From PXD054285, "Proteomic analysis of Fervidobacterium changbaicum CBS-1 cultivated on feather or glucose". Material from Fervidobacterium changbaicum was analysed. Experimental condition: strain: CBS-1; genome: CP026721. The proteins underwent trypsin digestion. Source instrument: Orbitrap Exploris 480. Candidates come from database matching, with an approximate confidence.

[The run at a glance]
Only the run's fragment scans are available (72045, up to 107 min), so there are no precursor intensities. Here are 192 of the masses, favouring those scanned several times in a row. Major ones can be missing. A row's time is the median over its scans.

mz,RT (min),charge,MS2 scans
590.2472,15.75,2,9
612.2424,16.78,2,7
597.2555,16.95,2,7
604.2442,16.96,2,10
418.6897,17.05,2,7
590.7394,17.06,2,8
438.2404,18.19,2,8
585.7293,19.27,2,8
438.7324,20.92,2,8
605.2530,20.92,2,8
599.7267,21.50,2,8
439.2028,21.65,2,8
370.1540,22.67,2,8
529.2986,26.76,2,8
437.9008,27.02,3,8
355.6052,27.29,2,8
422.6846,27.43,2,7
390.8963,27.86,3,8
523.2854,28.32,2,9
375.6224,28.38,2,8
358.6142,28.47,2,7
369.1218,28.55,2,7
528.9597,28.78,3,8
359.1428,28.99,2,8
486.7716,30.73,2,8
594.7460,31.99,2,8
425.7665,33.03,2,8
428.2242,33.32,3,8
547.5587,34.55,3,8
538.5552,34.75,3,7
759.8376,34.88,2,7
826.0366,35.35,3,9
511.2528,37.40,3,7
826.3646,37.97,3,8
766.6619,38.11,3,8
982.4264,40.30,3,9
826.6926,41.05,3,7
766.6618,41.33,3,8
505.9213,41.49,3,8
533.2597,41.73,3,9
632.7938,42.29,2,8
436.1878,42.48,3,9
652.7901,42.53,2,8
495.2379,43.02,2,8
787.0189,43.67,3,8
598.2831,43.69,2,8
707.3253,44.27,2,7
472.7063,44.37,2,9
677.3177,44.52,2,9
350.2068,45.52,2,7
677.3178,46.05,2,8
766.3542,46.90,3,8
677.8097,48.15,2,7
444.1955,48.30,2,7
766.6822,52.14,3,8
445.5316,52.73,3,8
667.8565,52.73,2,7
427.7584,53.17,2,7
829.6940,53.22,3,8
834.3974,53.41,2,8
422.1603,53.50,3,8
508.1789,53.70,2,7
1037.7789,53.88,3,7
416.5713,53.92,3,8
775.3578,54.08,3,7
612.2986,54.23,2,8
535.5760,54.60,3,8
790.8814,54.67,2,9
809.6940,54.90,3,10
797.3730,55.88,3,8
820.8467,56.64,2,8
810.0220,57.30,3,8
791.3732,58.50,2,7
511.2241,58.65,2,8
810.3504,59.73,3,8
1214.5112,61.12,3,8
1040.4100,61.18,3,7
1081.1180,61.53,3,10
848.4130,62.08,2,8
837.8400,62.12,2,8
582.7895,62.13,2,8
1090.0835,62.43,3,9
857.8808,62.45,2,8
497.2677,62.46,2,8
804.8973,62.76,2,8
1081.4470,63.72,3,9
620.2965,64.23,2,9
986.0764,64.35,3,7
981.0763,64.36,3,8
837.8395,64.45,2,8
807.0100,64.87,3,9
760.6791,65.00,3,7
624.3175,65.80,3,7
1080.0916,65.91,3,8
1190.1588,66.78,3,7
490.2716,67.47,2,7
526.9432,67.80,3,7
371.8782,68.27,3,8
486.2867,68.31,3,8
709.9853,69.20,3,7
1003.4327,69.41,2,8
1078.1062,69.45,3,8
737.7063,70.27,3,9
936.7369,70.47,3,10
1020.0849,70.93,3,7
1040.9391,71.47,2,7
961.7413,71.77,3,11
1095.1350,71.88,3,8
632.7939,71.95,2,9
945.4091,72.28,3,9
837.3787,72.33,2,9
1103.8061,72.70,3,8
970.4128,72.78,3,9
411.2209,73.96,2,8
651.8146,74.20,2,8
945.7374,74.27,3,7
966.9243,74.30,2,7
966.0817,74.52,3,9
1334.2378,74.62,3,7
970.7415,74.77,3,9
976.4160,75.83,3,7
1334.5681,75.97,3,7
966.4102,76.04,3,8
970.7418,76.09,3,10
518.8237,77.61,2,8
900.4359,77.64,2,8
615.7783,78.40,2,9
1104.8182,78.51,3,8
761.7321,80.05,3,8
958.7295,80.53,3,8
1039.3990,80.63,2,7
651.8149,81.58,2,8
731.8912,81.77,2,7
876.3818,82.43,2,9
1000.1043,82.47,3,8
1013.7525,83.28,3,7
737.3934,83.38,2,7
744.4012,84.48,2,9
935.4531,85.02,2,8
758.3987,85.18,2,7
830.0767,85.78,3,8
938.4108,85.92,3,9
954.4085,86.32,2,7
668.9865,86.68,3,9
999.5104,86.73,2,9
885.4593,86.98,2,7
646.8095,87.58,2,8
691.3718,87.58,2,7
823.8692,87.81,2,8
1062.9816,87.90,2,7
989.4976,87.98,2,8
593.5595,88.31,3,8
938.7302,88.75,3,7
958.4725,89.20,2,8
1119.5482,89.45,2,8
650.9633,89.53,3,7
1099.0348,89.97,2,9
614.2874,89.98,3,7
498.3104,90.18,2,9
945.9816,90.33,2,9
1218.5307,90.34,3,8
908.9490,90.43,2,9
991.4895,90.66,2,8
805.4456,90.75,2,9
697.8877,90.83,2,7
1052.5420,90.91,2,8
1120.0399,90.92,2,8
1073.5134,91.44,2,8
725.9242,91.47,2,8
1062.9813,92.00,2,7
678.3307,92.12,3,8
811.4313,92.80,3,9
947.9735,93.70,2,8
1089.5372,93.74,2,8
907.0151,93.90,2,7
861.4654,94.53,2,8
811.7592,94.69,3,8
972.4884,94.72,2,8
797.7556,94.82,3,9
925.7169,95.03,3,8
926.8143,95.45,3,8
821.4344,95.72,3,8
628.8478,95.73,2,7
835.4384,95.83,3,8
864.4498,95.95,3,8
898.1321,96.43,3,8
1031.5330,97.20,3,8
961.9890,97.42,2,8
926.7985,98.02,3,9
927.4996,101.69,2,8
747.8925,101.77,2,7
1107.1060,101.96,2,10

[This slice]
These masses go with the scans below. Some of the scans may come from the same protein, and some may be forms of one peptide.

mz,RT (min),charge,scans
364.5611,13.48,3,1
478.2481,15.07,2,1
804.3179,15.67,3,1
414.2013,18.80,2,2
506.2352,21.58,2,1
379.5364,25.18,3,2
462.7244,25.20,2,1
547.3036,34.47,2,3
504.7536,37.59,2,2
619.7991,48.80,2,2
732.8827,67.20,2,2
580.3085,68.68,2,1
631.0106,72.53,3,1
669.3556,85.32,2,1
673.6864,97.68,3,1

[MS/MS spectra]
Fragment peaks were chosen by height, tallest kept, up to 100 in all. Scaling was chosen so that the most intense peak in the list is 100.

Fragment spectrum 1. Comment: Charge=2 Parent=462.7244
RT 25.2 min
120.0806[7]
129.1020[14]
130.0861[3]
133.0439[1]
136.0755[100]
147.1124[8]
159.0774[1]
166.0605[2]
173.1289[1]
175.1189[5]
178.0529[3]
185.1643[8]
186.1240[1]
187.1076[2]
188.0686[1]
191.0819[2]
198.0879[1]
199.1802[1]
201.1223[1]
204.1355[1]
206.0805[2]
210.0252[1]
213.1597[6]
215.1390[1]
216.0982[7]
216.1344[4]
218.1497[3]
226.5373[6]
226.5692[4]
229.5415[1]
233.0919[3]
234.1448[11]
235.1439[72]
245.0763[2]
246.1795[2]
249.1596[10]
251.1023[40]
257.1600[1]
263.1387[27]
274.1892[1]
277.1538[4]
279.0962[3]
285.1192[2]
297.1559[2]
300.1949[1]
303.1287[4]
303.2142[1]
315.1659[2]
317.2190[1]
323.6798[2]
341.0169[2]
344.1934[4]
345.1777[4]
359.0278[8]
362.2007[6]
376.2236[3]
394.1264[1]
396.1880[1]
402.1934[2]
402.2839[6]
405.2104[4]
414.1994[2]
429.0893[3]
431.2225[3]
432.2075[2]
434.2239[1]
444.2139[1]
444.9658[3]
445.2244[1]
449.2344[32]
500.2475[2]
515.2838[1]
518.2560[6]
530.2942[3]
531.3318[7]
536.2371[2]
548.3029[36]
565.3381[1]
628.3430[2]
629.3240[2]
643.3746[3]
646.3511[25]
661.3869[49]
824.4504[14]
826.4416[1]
Peptide matches:
1) DYDEVRK (high)
Fragment annotation:
129.1020 y1-H2O
130.0861 y1-NH3
136.0755 immonium Y
147.1124 y1
251.1023 a2
257.1600 y4-H2O^2
279.0962 b2
303.2142 y2
315.1659 y5-NH3^2
323.6798 y5^2
394.1264 b3
402.2839 y3
405.2104 y6^2
500.2475 internal DEVR
531.3318 y4
628.3430 y5-H2O
629.3240 y5-NH3
646.3511 y5

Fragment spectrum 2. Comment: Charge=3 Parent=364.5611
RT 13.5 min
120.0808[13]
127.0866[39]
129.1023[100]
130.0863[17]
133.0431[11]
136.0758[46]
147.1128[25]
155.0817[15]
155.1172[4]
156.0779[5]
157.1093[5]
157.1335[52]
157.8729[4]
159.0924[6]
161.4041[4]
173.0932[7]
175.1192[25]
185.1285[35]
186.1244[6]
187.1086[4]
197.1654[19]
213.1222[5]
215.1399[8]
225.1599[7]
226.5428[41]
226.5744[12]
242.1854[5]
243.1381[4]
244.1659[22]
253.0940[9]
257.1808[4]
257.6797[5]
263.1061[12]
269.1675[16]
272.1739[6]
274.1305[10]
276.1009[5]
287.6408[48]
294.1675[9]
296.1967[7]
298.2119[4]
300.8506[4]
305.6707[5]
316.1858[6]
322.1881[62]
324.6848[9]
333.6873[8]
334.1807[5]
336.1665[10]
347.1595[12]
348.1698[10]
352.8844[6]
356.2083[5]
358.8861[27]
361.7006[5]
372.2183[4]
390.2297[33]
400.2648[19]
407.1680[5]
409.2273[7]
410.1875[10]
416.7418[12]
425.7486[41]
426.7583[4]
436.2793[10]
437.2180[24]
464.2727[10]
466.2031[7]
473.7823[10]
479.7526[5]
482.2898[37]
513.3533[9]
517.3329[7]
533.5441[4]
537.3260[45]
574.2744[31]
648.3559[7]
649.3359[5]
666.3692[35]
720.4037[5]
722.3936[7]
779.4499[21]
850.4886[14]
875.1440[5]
Peptide matches:
1) KLALEHRPK (very high)
Fragment annotation:
129.1023 y1-H2O
130.0863 y1-NH3
147.1128 y1
225.1599 b2-NH3
242.1854 b2
244.1659 y2
269.1675 y4^2
296.1967 b3-NH3
298.2119 internal LAL
324.6848 y5-H2O^2
333.6873 y5^2
358.8861 precursor-NH3^3
390.2297 y6^2
400.2648 y3
416.7418 y7-H2O^2
425.7486 y7^2
473.7823 y8-NH3^2
482.2898 y8^2
537.3260 y4
648.3559 y5-H2O
649.3359 y5-NH3
666.3692 y5
779.4499 y6
850.4886 y7

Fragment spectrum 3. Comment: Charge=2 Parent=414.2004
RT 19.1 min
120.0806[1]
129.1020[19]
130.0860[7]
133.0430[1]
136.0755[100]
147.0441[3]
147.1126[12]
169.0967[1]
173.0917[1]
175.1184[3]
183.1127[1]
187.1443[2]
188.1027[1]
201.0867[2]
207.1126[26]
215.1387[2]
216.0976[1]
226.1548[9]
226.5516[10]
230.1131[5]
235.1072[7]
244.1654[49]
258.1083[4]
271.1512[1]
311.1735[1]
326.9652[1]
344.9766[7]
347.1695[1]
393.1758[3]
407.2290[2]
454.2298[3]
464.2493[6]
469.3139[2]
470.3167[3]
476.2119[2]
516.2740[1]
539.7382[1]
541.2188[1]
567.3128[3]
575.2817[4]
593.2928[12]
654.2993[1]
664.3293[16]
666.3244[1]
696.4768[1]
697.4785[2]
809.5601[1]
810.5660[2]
Peptide matches:
1) YAEGYPK (very high)
Fragment annotation:
129.1020 y1-H2O
130.0860 y1-NH3
136.0755 immonium Y
147.1126 y1
173.0917 internal AE-CO
201.0867 internal AE
207.1126 a2
226.1548 y2-H2O
235.1072 b2
244.1654 y2
258.1083 internal AEG
407.2290 y3
464.2493 y4
575.2817 y5-H2O
593.2928 y5
664.3293 y6

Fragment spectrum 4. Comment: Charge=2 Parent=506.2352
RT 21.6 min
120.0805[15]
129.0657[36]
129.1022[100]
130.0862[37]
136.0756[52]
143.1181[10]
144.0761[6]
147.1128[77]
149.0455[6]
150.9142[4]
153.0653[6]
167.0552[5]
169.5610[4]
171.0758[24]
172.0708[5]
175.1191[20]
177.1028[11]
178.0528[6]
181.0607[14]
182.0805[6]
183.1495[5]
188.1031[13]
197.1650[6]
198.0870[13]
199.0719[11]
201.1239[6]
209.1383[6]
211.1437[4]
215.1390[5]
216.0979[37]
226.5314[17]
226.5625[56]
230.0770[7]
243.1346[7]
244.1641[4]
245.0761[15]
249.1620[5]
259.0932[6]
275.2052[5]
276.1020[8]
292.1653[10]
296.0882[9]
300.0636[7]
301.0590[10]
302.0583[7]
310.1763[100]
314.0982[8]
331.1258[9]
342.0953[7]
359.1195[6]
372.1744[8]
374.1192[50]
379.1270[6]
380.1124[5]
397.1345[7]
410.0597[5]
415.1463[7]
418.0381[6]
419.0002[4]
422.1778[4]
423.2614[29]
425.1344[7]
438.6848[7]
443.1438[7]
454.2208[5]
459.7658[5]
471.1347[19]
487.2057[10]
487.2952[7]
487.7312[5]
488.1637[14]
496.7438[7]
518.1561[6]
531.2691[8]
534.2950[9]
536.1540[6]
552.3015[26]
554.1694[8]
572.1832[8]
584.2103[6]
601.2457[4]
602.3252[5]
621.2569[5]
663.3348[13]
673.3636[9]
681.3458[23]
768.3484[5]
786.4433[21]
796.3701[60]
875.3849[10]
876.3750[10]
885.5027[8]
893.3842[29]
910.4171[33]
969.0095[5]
Peptide matches:
1) TNDEEIYK (very high)
Fragment annotation:
129.1022 y1-H2O
130.0862 y1-NH3
136.0756 immonium Y
147.1128 y1
188.1031 a2
198.0870 b2-H2O
199.0719 b2-NH3
215.1390 internal EI-CO
216.0979 b2
230.0770 internal ND
243.1346 internal EI
245.0761 internal DE
259.0932 internal EE
292.1653 y2-H2O
310.1763 y2
314.0982 b3-NH3
331.1258 b3
359.1195 internal NDE
372.1744 internal EEI
374.1192 internal DEE
423.2614 y3
443.1438 b4-NH3
487.2057 internal DEEI
488.1637 internal NDEE
534.2950 y4-H2O
552.3015 y4
572.1832 b5-NH3
663.3348 y5-H2O
681.3458 y5
796.3701 y6
893.3842 y7-NH3
910.4171 y7

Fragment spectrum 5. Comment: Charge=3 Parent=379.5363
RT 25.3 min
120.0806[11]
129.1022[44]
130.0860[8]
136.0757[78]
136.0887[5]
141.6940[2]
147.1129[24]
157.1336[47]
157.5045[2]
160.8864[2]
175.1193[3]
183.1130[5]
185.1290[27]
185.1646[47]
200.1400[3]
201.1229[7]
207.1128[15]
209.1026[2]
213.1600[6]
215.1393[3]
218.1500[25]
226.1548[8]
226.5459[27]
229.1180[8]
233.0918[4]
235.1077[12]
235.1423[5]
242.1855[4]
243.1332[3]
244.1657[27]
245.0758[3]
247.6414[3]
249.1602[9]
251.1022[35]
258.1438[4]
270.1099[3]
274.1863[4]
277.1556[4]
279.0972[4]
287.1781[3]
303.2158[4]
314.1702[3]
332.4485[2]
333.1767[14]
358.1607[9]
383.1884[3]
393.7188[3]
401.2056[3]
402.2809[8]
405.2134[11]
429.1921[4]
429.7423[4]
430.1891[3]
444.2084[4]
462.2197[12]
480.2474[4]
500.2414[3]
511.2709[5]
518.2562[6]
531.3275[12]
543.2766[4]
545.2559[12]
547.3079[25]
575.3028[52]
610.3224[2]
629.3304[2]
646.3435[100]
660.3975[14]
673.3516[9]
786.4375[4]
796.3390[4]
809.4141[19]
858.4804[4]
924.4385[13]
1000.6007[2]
Against scan 1, the neutral mass is about 212.15 Da heavier. Recurring here: that scan's y1, y2, y3, y4, y5 and y6^2.
Peptide matches:
1) VIDYDEVRK (very high)
Fragment annotation:
129.1022 y1-H2O
130.0860 y1-NH3
136.0757 immonium Y
147.1129 y1
185.1646 a2
213.1600 b2
303.2158 y2
402.2809 y3
405.2134 y6^2
531.3275 y4
629.3304 y5-NH3
646.3435 y5
809.4141 y6
924.4385 y7

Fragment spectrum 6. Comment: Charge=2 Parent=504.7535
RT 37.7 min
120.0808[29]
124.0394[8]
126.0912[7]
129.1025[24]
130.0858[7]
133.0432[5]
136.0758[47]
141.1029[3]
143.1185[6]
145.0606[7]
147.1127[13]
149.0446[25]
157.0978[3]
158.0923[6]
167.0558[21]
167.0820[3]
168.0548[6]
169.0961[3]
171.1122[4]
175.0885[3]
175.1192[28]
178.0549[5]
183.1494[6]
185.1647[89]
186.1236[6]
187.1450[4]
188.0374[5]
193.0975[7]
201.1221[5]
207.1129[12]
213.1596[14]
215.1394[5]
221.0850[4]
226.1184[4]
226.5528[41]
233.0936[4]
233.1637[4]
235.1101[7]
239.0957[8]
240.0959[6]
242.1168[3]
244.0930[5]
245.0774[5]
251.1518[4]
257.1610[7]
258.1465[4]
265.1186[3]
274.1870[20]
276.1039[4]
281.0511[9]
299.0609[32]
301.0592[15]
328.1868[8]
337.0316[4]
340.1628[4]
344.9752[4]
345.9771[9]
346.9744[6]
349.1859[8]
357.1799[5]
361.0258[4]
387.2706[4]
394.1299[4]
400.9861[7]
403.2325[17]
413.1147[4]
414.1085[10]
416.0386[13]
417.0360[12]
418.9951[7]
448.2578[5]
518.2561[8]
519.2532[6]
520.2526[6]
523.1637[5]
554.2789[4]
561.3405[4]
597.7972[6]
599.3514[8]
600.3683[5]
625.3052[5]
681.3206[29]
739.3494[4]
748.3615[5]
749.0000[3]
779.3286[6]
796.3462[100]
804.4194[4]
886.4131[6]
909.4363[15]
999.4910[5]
Against scan 5, this peptide measures about 128.09 Da lighter. The peaks in common include scan 5's b2. Shifted by that mass: that scan's y2 to 175.1192 (y1 here), y3 to 274.1870 (y2 here), y4 to 403.2325 (y3 here), y5 to 518.2561 (y4 here), y6 to 681.3206 (y5 here).
Peptide matches:
1) VIDYDEVR (very high)
Fragment annotation:
136.0758 immonium Y
158.0923 y1-NH3
175.1192 y1
185.1647 a2
213.1596 b2
245.0774 internal DE
257.1610 y2-NH3
274.1870 y2
328.1868 b3
403.2325 y3
518.2561 y4
523.1637 internal DYDE
681.3206 y5
779.3286 y6-NH3
796.3462 y6
909.4363 y7

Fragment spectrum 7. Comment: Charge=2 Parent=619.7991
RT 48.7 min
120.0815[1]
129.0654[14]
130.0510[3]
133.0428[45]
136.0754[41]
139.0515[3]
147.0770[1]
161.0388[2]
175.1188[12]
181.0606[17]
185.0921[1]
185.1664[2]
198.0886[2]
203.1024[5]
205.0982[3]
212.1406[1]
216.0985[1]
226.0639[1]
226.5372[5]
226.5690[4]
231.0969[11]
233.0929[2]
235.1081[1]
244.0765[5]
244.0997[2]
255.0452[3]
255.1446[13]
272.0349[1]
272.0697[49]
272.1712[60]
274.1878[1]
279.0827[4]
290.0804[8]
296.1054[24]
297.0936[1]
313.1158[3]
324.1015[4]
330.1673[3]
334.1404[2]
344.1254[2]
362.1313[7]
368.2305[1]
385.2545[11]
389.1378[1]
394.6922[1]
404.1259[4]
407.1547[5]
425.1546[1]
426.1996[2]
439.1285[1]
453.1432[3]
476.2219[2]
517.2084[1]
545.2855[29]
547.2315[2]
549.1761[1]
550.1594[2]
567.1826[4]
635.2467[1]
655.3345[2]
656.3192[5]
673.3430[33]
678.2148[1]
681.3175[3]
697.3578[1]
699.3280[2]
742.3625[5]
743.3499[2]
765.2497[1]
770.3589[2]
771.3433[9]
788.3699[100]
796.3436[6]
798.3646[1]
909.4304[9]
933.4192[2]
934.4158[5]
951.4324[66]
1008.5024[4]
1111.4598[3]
Against scan 6, the neutral mass is about 230.09 Da heavier. The peaks in common include scan 6's y1, y2, y5, y6 and y7.
Peptide matches:
1) TEVIDYDEVR (low)
Fragment annotation:
136.0754 immonium Y
175.1188 y1
203.1024 a2
231.0969 b2
274.1878 y2
330.1673 b3
681.3175 y5
796.3436 y6
909.4304 y7
1008.5024 y8

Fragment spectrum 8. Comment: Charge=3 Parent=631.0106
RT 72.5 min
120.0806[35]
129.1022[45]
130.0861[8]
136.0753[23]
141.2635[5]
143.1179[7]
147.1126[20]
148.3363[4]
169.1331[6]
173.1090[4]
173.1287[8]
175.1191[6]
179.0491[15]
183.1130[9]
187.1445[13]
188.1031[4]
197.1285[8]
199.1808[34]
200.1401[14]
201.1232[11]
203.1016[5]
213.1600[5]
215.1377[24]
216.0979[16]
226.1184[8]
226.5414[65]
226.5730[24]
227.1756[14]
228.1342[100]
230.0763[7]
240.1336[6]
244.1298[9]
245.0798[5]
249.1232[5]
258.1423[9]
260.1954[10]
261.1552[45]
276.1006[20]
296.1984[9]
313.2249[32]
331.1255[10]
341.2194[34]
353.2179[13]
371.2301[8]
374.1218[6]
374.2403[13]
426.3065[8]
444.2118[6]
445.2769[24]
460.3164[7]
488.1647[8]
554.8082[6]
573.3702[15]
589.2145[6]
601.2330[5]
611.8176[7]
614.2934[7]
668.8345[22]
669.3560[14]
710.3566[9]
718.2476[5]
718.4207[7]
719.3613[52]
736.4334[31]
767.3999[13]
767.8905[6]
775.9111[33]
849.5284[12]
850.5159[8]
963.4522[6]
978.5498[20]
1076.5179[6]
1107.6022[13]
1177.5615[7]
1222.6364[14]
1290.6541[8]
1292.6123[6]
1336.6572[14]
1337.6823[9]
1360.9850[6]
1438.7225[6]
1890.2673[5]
Peptide matches:
1) GGLILTNDEEIYKAINK (very high)
Fragment annotation:
129.1022 y1-H2O
130.0861 y1-NH3
136.0753 immonium Y
147.1126 y1
187.1445 internal LT-CO
188.1031 internal TN-CO
197.1285 internal LT-H2O
199.1808 internal LI-CO
200.1401 a3
215.1377 internal LT
216.0979 internal TN
227.1756 internal LI
228.1342 b3
230.0763 internal ND
244.1298 y2-NH3
261.1552 y2
313.2249 a4
331.1255 internal TND
341.2194 b4
374.1218 internal DEE
374.2403 y3
445.2769 y4
488.1647 internal NDEE
573.3702 y5
611.8176 y10^2
668.8345 y11^2
710.3566 y12-H2O^2
719.3613 y12^2
736.4334 y6
767.3999 b8-NH3
775.9111 y13^2
849.5284 y7
978.5498 y8
1107.6022 y9
1222.6364 y10
1336.6572 y11

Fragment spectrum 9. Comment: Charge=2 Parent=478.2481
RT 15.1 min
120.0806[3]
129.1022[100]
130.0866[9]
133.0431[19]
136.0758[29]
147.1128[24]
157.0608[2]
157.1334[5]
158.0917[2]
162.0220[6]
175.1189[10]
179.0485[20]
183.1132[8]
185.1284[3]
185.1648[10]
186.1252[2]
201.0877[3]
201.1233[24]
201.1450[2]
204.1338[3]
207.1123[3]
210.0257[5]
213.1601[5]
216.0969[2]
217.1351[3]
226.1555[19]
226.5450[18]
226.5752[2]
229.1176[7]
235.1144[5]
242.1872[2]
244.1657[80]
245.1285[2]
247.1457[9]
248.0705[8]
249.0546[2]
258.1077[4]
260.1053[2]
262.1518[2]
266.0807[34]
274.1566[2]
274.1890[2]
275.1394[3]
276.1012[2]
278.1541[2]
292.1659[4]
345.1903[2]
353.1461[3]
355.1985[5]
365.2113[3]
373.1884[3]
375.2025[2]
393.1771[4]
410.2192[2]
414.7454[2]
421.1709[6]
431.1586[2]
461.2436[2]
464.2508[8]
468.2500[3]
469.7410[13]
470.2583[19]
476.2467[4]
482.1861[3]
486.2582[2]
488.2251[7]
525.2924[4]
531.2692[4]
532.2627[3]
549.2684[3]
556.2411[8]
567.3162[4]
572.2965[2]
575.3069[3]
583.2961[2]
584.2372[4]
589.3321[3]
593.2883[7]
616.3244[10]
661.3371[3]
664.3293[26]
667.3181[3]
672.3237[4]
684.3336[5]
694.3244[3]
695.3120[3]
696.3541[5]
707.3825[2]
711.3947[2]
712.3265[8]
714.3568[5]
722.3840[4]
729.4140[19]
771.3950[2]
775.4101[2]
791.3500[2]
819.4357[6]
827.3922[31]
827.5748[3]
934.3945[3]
Against scan 3, the neutral mass is about 128.10 Da heavier. Shared peaks include that scan's y1, y2, y4, y5 and y6.
Peptide matches:
1) KYAEGYPK (very high)
Fragment annotation:
129.1022 y1-H2O
130.0866 y1-NH3
136.0758 immonium Y
147.1128 y1
226.1555 y2-H2O
244.1657 y2
258.1077 internal AEG
274.1566 b2-H2O
275.1394 b5^2
292.1659 b2
345.1903 b3-H2O
421.1709 internal YAEG
464.2508 y4
549.2684 b5
593.2883 y5
664.3293 y6
684.3336 a6
694.3244 b6-H2O
712.3265 b6
827.3922 y7

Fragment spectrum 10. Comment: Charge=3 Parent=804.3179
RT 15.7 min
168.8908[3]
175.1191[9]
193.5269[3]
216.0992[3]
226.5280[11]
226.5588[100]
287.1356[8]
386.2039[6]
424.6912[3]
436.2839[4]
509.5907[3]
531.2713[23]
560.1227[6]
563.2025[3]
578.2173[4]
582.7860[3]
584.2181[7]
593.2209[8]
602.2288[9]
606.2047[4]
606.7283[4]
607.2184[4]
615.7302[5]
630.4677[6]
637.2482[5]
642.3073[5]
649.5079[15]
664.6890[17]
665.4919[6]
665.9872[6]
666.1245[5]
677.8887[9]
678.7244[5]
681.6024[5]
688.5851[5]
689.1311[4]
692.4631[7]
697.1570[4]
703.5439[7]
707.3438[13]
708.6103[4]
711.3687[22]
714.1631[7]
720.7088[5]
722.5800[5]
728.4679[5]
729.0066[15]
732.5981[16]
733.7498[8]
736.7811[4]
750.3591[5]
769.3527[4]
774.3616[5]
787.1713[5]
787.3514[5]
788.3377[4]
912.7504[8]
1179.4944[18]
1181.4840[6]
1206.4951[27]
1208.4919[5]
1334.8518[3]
Peptide matches: no peptide assigned

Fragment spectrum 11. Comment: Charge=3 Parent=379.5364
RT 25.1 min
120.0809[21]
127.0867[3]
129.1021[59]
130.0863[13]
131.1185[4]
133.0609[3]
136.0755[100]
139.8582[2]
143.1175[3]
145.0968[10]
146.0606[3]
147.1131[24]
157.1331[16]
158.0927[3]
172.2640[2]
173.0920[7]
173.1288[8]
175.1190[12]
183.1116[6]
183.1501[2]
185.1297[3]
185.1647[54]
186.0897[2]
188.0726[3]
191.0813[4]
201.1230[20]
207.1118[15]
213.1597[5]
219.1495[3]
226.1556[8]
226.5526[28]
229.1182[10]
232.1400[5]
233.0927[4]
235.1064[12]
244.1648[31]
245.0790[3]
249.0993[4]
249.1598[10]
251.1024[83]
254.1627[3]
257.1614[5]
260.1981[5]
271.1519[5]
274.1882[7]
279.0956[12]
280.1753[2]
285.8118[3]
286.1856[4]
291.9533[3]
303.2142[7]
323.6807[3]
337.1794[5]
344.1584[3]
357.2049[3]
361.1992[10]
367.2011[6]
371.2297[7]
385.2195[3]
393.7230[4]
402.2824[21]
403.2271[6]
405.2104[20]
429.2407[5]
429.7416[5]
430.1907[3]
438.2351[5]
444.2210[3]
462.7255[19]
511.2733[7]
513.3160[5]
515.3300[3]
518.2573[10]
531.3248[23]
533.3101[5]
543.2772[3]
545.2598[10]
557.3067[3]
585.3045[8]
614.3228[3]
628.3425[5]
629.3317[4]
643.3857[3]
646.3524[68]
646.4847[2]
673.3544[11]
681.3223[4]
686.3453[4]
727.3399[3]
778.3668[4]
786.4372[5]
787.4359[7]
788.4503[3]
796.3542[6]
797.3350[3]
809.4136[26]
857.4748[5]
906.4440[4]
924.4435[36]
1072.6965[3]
Same precursor as scan 5 and at about the same time. Shared peaks include scan 5's y1, y2, y3, y4, y5, y6, y6^2 and y7.
Peptide matches:
1) VIDYDEVRK (very high)
Fragment annotation:
129.1021 y1-H2O
130.0863 y1-NH3
136.0755 immonium Y
147.1131 y1
185.1647 a2
201.1230 internal ID-CO
213.1597 b2
229.1182 internal ID
245.0790 internal DE
251.1024 internal DY-CO
257.1614 y4-H2O^2
279.0956 internal DY
286.1856 y2-NH3
303.2142 y2
323.6807 y5^2
385.2195 internal EVR
402.2824 y3
405.2104 y6^2
462.7255 y7^2
513.3160 y4-H2O
531.3248 y4
628.3425 y5-H2O
629.3317 y5-NH3
646.3524 y5
809.4136 y6
924.4435 y7

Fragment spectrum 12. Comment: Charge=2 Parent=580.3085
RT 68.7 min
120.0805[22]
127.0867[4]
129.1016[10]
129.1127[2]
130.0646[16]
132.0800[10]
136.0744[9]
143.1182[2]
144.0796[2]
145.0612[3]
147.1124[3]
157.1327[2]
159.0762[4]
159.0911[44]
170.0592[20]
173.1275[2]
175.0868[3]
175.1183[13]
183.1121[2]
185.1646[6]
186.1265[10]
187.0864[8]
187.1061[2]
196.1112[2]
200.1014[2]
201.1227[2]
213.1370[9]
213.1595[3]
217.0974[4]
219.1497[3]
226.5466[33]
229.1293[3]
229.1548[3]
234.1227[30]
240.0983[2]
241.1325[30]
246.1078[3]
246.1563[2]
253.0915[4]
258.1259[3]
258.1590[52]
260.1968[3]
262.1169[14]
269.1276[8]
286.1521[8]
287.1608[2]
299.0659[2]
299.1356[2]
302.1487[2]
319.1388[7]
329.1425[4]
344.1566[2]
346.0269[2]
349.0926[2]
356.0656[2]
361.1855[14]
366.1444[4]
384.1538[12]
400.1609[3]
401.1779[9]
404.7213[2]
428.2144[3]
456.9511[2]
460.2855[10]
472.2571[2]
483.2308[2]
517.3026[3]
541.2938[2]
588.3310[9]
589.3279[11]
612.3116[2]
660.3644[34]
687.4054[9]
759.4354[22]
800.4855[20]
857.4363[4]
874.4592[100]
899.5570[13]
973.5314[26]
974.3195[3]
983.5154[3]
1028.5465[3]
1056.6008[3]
Peptide matches:
1) WVDVAETLAR (very high)
Fragment annotation:
129.1127 immonium R
159.0911 immonium W
175.1183 y1
229.1293 y2-NH3
246.1563 y2
258.1590 a2
286.1521 b2
401.1779 b3
460.2855 y4
589.3279 y5
660.3644 y6
759.4354 y7
857.4363 y8-NH3
874.4592 y8
973.5314 y9

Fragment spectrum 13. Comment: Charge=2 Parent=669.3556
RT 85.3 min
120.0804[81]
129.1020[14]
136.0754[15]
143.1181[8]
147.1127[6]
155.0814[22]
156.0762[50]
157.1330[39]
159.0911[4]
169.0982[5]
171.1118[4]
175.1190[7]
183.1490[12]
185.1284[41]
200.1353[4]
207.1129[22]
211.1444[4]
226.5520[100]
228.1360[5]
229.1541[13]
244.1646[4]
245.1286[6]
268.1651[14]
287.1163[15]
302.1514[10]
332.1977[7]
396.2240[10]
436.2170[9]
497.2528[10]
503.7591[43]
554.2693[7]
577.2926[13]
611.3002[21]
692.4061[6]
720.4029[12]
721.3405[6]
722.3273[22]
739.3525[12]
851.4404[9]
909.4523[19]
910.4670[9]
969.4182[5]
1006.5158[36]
Peptide matches:
1) AIFPGIQGGPLMH (very high)
Fragment annotation:
120.0804 immonium F
143.1181 internal GI-CO
155.0814 internal PG
156.0762 y1
157.1330 a2
171.1118 internal GI
183.1490 internal PL-CO
185.1284 b2
211.1444 internal PL
245.1286 internal FP
268.1651 internal PGI
287.1163 y2
302.1514 internal FPG
332.1977 b3
396.2240 internal PGIQ
497.2528 y4
503.7591 y10^2
554.2693 y5
577.2926 y11^2
611.3002 y6
722.3273 y7-NH3
739.3525 y7
909.4523 y9
1006.5158 y10

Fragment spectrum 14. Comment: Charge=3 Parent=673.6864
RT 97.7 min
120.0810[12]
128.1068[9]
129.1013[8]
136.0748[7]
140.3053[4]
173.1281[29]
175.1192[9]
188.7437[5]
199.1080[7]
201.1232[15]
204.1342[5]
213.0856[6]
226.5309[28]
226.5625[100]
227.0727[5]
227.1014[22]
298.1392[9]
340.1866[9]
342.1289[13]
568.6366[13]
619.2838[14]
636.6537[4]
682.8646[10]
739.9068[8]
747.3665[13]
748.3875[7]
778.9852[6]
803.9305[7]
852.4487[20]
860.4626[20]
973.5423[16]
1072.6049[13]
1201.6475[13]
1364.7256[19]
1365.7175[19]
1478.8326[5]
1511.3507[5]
Peptide matches:
1) VTDPEIYEVILKEWER (very high)
Fragment annotation:
136.0748 immonium Y
173.1281 a2
175.1192 y1
199.1080 internal PE-CO
201.1232 b2
213.0856 internal DP
227.1014 internal PE
298.1392 b3-H2O
340.1866 internal PEI
342.1289 internal DPE
568.6366 y13^3
619.2838 y4
682.8646 y10^2
747.3665 y5
803.9305 y12^2
852.4487 y13^2
860.4626 y6
973.5423 y7
1072.6049 y8
1201.6475 y9
1364.7256 y10
1365.7175 y10 M+1

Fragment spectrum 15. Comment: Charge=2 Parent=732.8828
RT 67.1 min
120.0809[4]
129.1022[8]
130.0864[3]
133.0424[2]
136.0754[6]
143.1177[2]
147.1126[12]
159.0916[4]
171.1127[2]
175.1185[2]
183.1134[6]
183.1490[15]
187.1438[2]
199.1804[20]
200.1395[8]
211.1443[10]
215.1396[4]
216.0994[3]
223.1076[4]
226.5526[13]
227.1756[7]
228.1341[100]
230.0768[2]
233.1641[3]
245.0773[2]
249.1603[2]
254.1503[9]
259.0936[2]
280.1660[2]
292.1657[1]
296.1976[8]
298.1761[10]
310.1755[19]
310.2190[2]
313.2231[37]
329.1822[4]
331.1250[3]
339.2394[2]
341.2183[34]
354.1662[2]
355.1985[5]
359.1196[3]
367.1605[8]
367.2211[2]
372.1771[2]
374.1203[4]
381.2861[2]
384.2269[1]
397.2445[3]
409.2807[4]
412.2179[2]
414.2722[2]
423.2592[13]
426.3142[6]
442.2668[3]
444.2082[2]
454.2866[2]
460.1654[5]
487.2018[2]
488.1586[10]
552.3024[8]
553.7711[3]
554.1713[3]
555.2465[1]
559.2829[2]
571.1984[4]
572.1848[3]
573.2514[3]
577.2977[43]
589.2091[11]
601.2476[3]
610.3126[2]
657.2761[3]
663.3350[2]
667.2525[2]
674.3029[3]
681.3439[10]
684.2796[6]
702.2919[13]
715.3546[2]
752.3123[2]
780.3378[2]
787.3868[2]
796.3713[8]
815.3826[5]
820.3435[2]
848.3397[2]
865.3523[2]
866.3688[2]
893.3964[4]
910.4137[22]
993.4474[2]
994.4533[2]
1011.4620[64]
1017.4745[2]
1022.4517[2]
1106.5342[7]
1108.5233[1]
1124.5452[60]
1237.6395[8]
Relative to scan 8, the neutral mass is about 426.26 Da lighter. Recurring here: scan 8's b3, b4 and y1. Moved by the same mass: that scan's y6 to 310.1755 (y2 here), y7 to 423.2592 (y3 here), y8 to 552.3024 (y4 here), y9 to 681.3439 (y5 here), y10 to 796.3713 (y6 here).
Peptide matches:
1) GGLILTNDEEIYK (very high)
Fragment annotation:
129.1022 y1-H2O
130.0864 y1-NH3
136.0754 immonium Y
143.1177 internal GL-CO
147.1126 y1
171.1127 internal GL
187.1438 internal LT-CO
199.1804 internal LI-CO
200.1395 a3
215.1396 internal LT
216.0994 internal TN
227.1756 internal LI
228.1341 b3
230.0768 internal ND
245.0773 internal DE
259.0936 internal EE
292.1657 y2-H2O
310.1755 y2
313.2231 a4
329.1822 internal LTN
331.1250 internal TND
341.2183 b4
354.1662 internal EEI-H2O
359.1196 internal NDE
372.1771 internal EEI
374.1203 internal DEE
423.2592 y3
442.2668 internal ILTN
444.2082 internal LTND
460.1654 internal TNDE
487.2018 internal DEEI
488.1586 internal NDEE
552.3024 y4
553.7711 y9-H2O^2
610.3126 y10-H2O^2
663.3350 y5-H2O
681.3439 y5
796.3713 y6
910.4137 y7
993.4474 y8-H2O
1011.4620 y8
1106.5342 y9-H2O
1124.5452 y9
1237.6395 y10

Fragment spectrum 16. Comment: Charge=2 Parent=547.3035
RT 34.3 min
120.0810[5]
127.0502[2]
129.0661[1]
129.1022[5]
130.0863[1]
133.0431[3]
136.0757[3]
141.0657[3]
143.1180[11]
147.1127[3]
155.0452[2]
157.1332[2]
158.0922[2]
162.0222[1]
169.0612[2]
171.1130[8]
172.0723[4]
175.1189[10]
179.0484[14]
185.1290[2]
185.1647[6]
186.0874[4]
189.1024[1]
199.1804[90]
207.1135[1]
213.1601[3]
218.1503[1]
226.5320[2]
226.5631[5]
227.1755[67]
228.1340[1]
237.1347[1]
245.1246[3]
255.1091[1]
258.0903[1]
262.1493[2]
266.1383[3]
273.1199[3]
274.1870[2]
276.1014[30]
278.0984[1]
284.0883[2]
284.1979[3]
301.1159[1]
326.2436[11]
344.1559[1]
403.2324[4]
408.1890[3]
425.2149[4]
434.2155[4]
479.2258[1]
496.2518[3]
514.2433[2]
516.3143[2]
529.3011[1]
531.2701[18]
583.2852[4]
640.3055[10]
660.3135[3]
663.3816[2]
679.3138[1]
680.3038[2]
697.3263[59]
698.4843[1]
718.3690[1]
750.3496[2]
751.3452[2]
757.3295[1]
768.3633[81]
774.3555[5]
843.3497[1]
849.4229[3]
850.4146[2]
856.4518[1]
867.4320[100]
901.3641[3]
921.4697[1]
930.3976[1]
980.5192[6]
Peptide matches:
1) IIVAGGSAYSR (very high)
Fragment annotation:
129.0661 internal AG
136.0757 immonium Y
143.1180 internal VA-CO
158.0922 y1-NH3
171.1130 internal VA
175.1189 y1
185.1647 internal IV-CO
186.0874 internal AGG
199.1804 a2
213.1601 internal IV
227.1755 b2
228.1340 internal VAG
245.1246 y2-NH3
262.1493 y2
273.1199 internal AGGS
284.1979 internal IVA
326.2436 b3
408.1890 y3-NH3
425.2149 y3
434.2155 y9^2
479.2258 y4-NH3
496.2518 y4
583.2852 y5
640.3055 y6
679.3138 y7-H2O
680.3038 y7-NH3
697.3263 y7
750.3496 y8-H2O
768.3633 y8
849.4229 y9-H2O
867.4320 y9
980.5192 y10

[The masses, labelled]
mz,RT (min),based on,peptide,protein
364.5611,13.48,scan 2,KLALEHRPK,glyA
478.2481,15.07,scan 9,KYAEGYPK,glyA
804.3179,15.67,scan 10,unlabelled,-
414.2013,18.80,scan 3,YAEGYPK,glyA
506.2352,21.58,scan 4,TNDEEIYK,glyA
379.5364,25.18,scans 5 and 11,VIDYDEVRK,glyA
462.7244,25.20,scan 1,DYDEVRK,glyA
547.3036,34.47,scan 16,IIVAGGSAYSR,glyA
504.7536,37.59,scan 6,VIDYDEVR,glyA
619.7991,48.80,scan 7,TEVIDYDEVR (uncertain),"glyA, if the peptide is right"
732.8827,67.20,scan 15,GGLILTNDEEIYK,glyA
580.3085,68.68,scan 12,WVDVAETLAR,glyA
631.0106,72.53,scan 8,GGLILTNDEEIYKAINK,glyA
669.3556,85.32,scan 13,AIFPGIQGGPLMH,glyA
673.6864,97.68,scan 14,VTDPEIYEVILKEWER,glyA

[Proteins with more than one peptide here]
- Scans 1, 2, 3, 4, 5, 6, 8, 9, 11, 12, 13, 14, 15 and 16: 13 peptides of Serine hydroxymethyltransferase (glyA, A0ABX5QPU7). These scans cover residues 7-22, 51-58, 67-76, 150-177 and 234-263 of its 425 residues. Scan 7 may belong here too.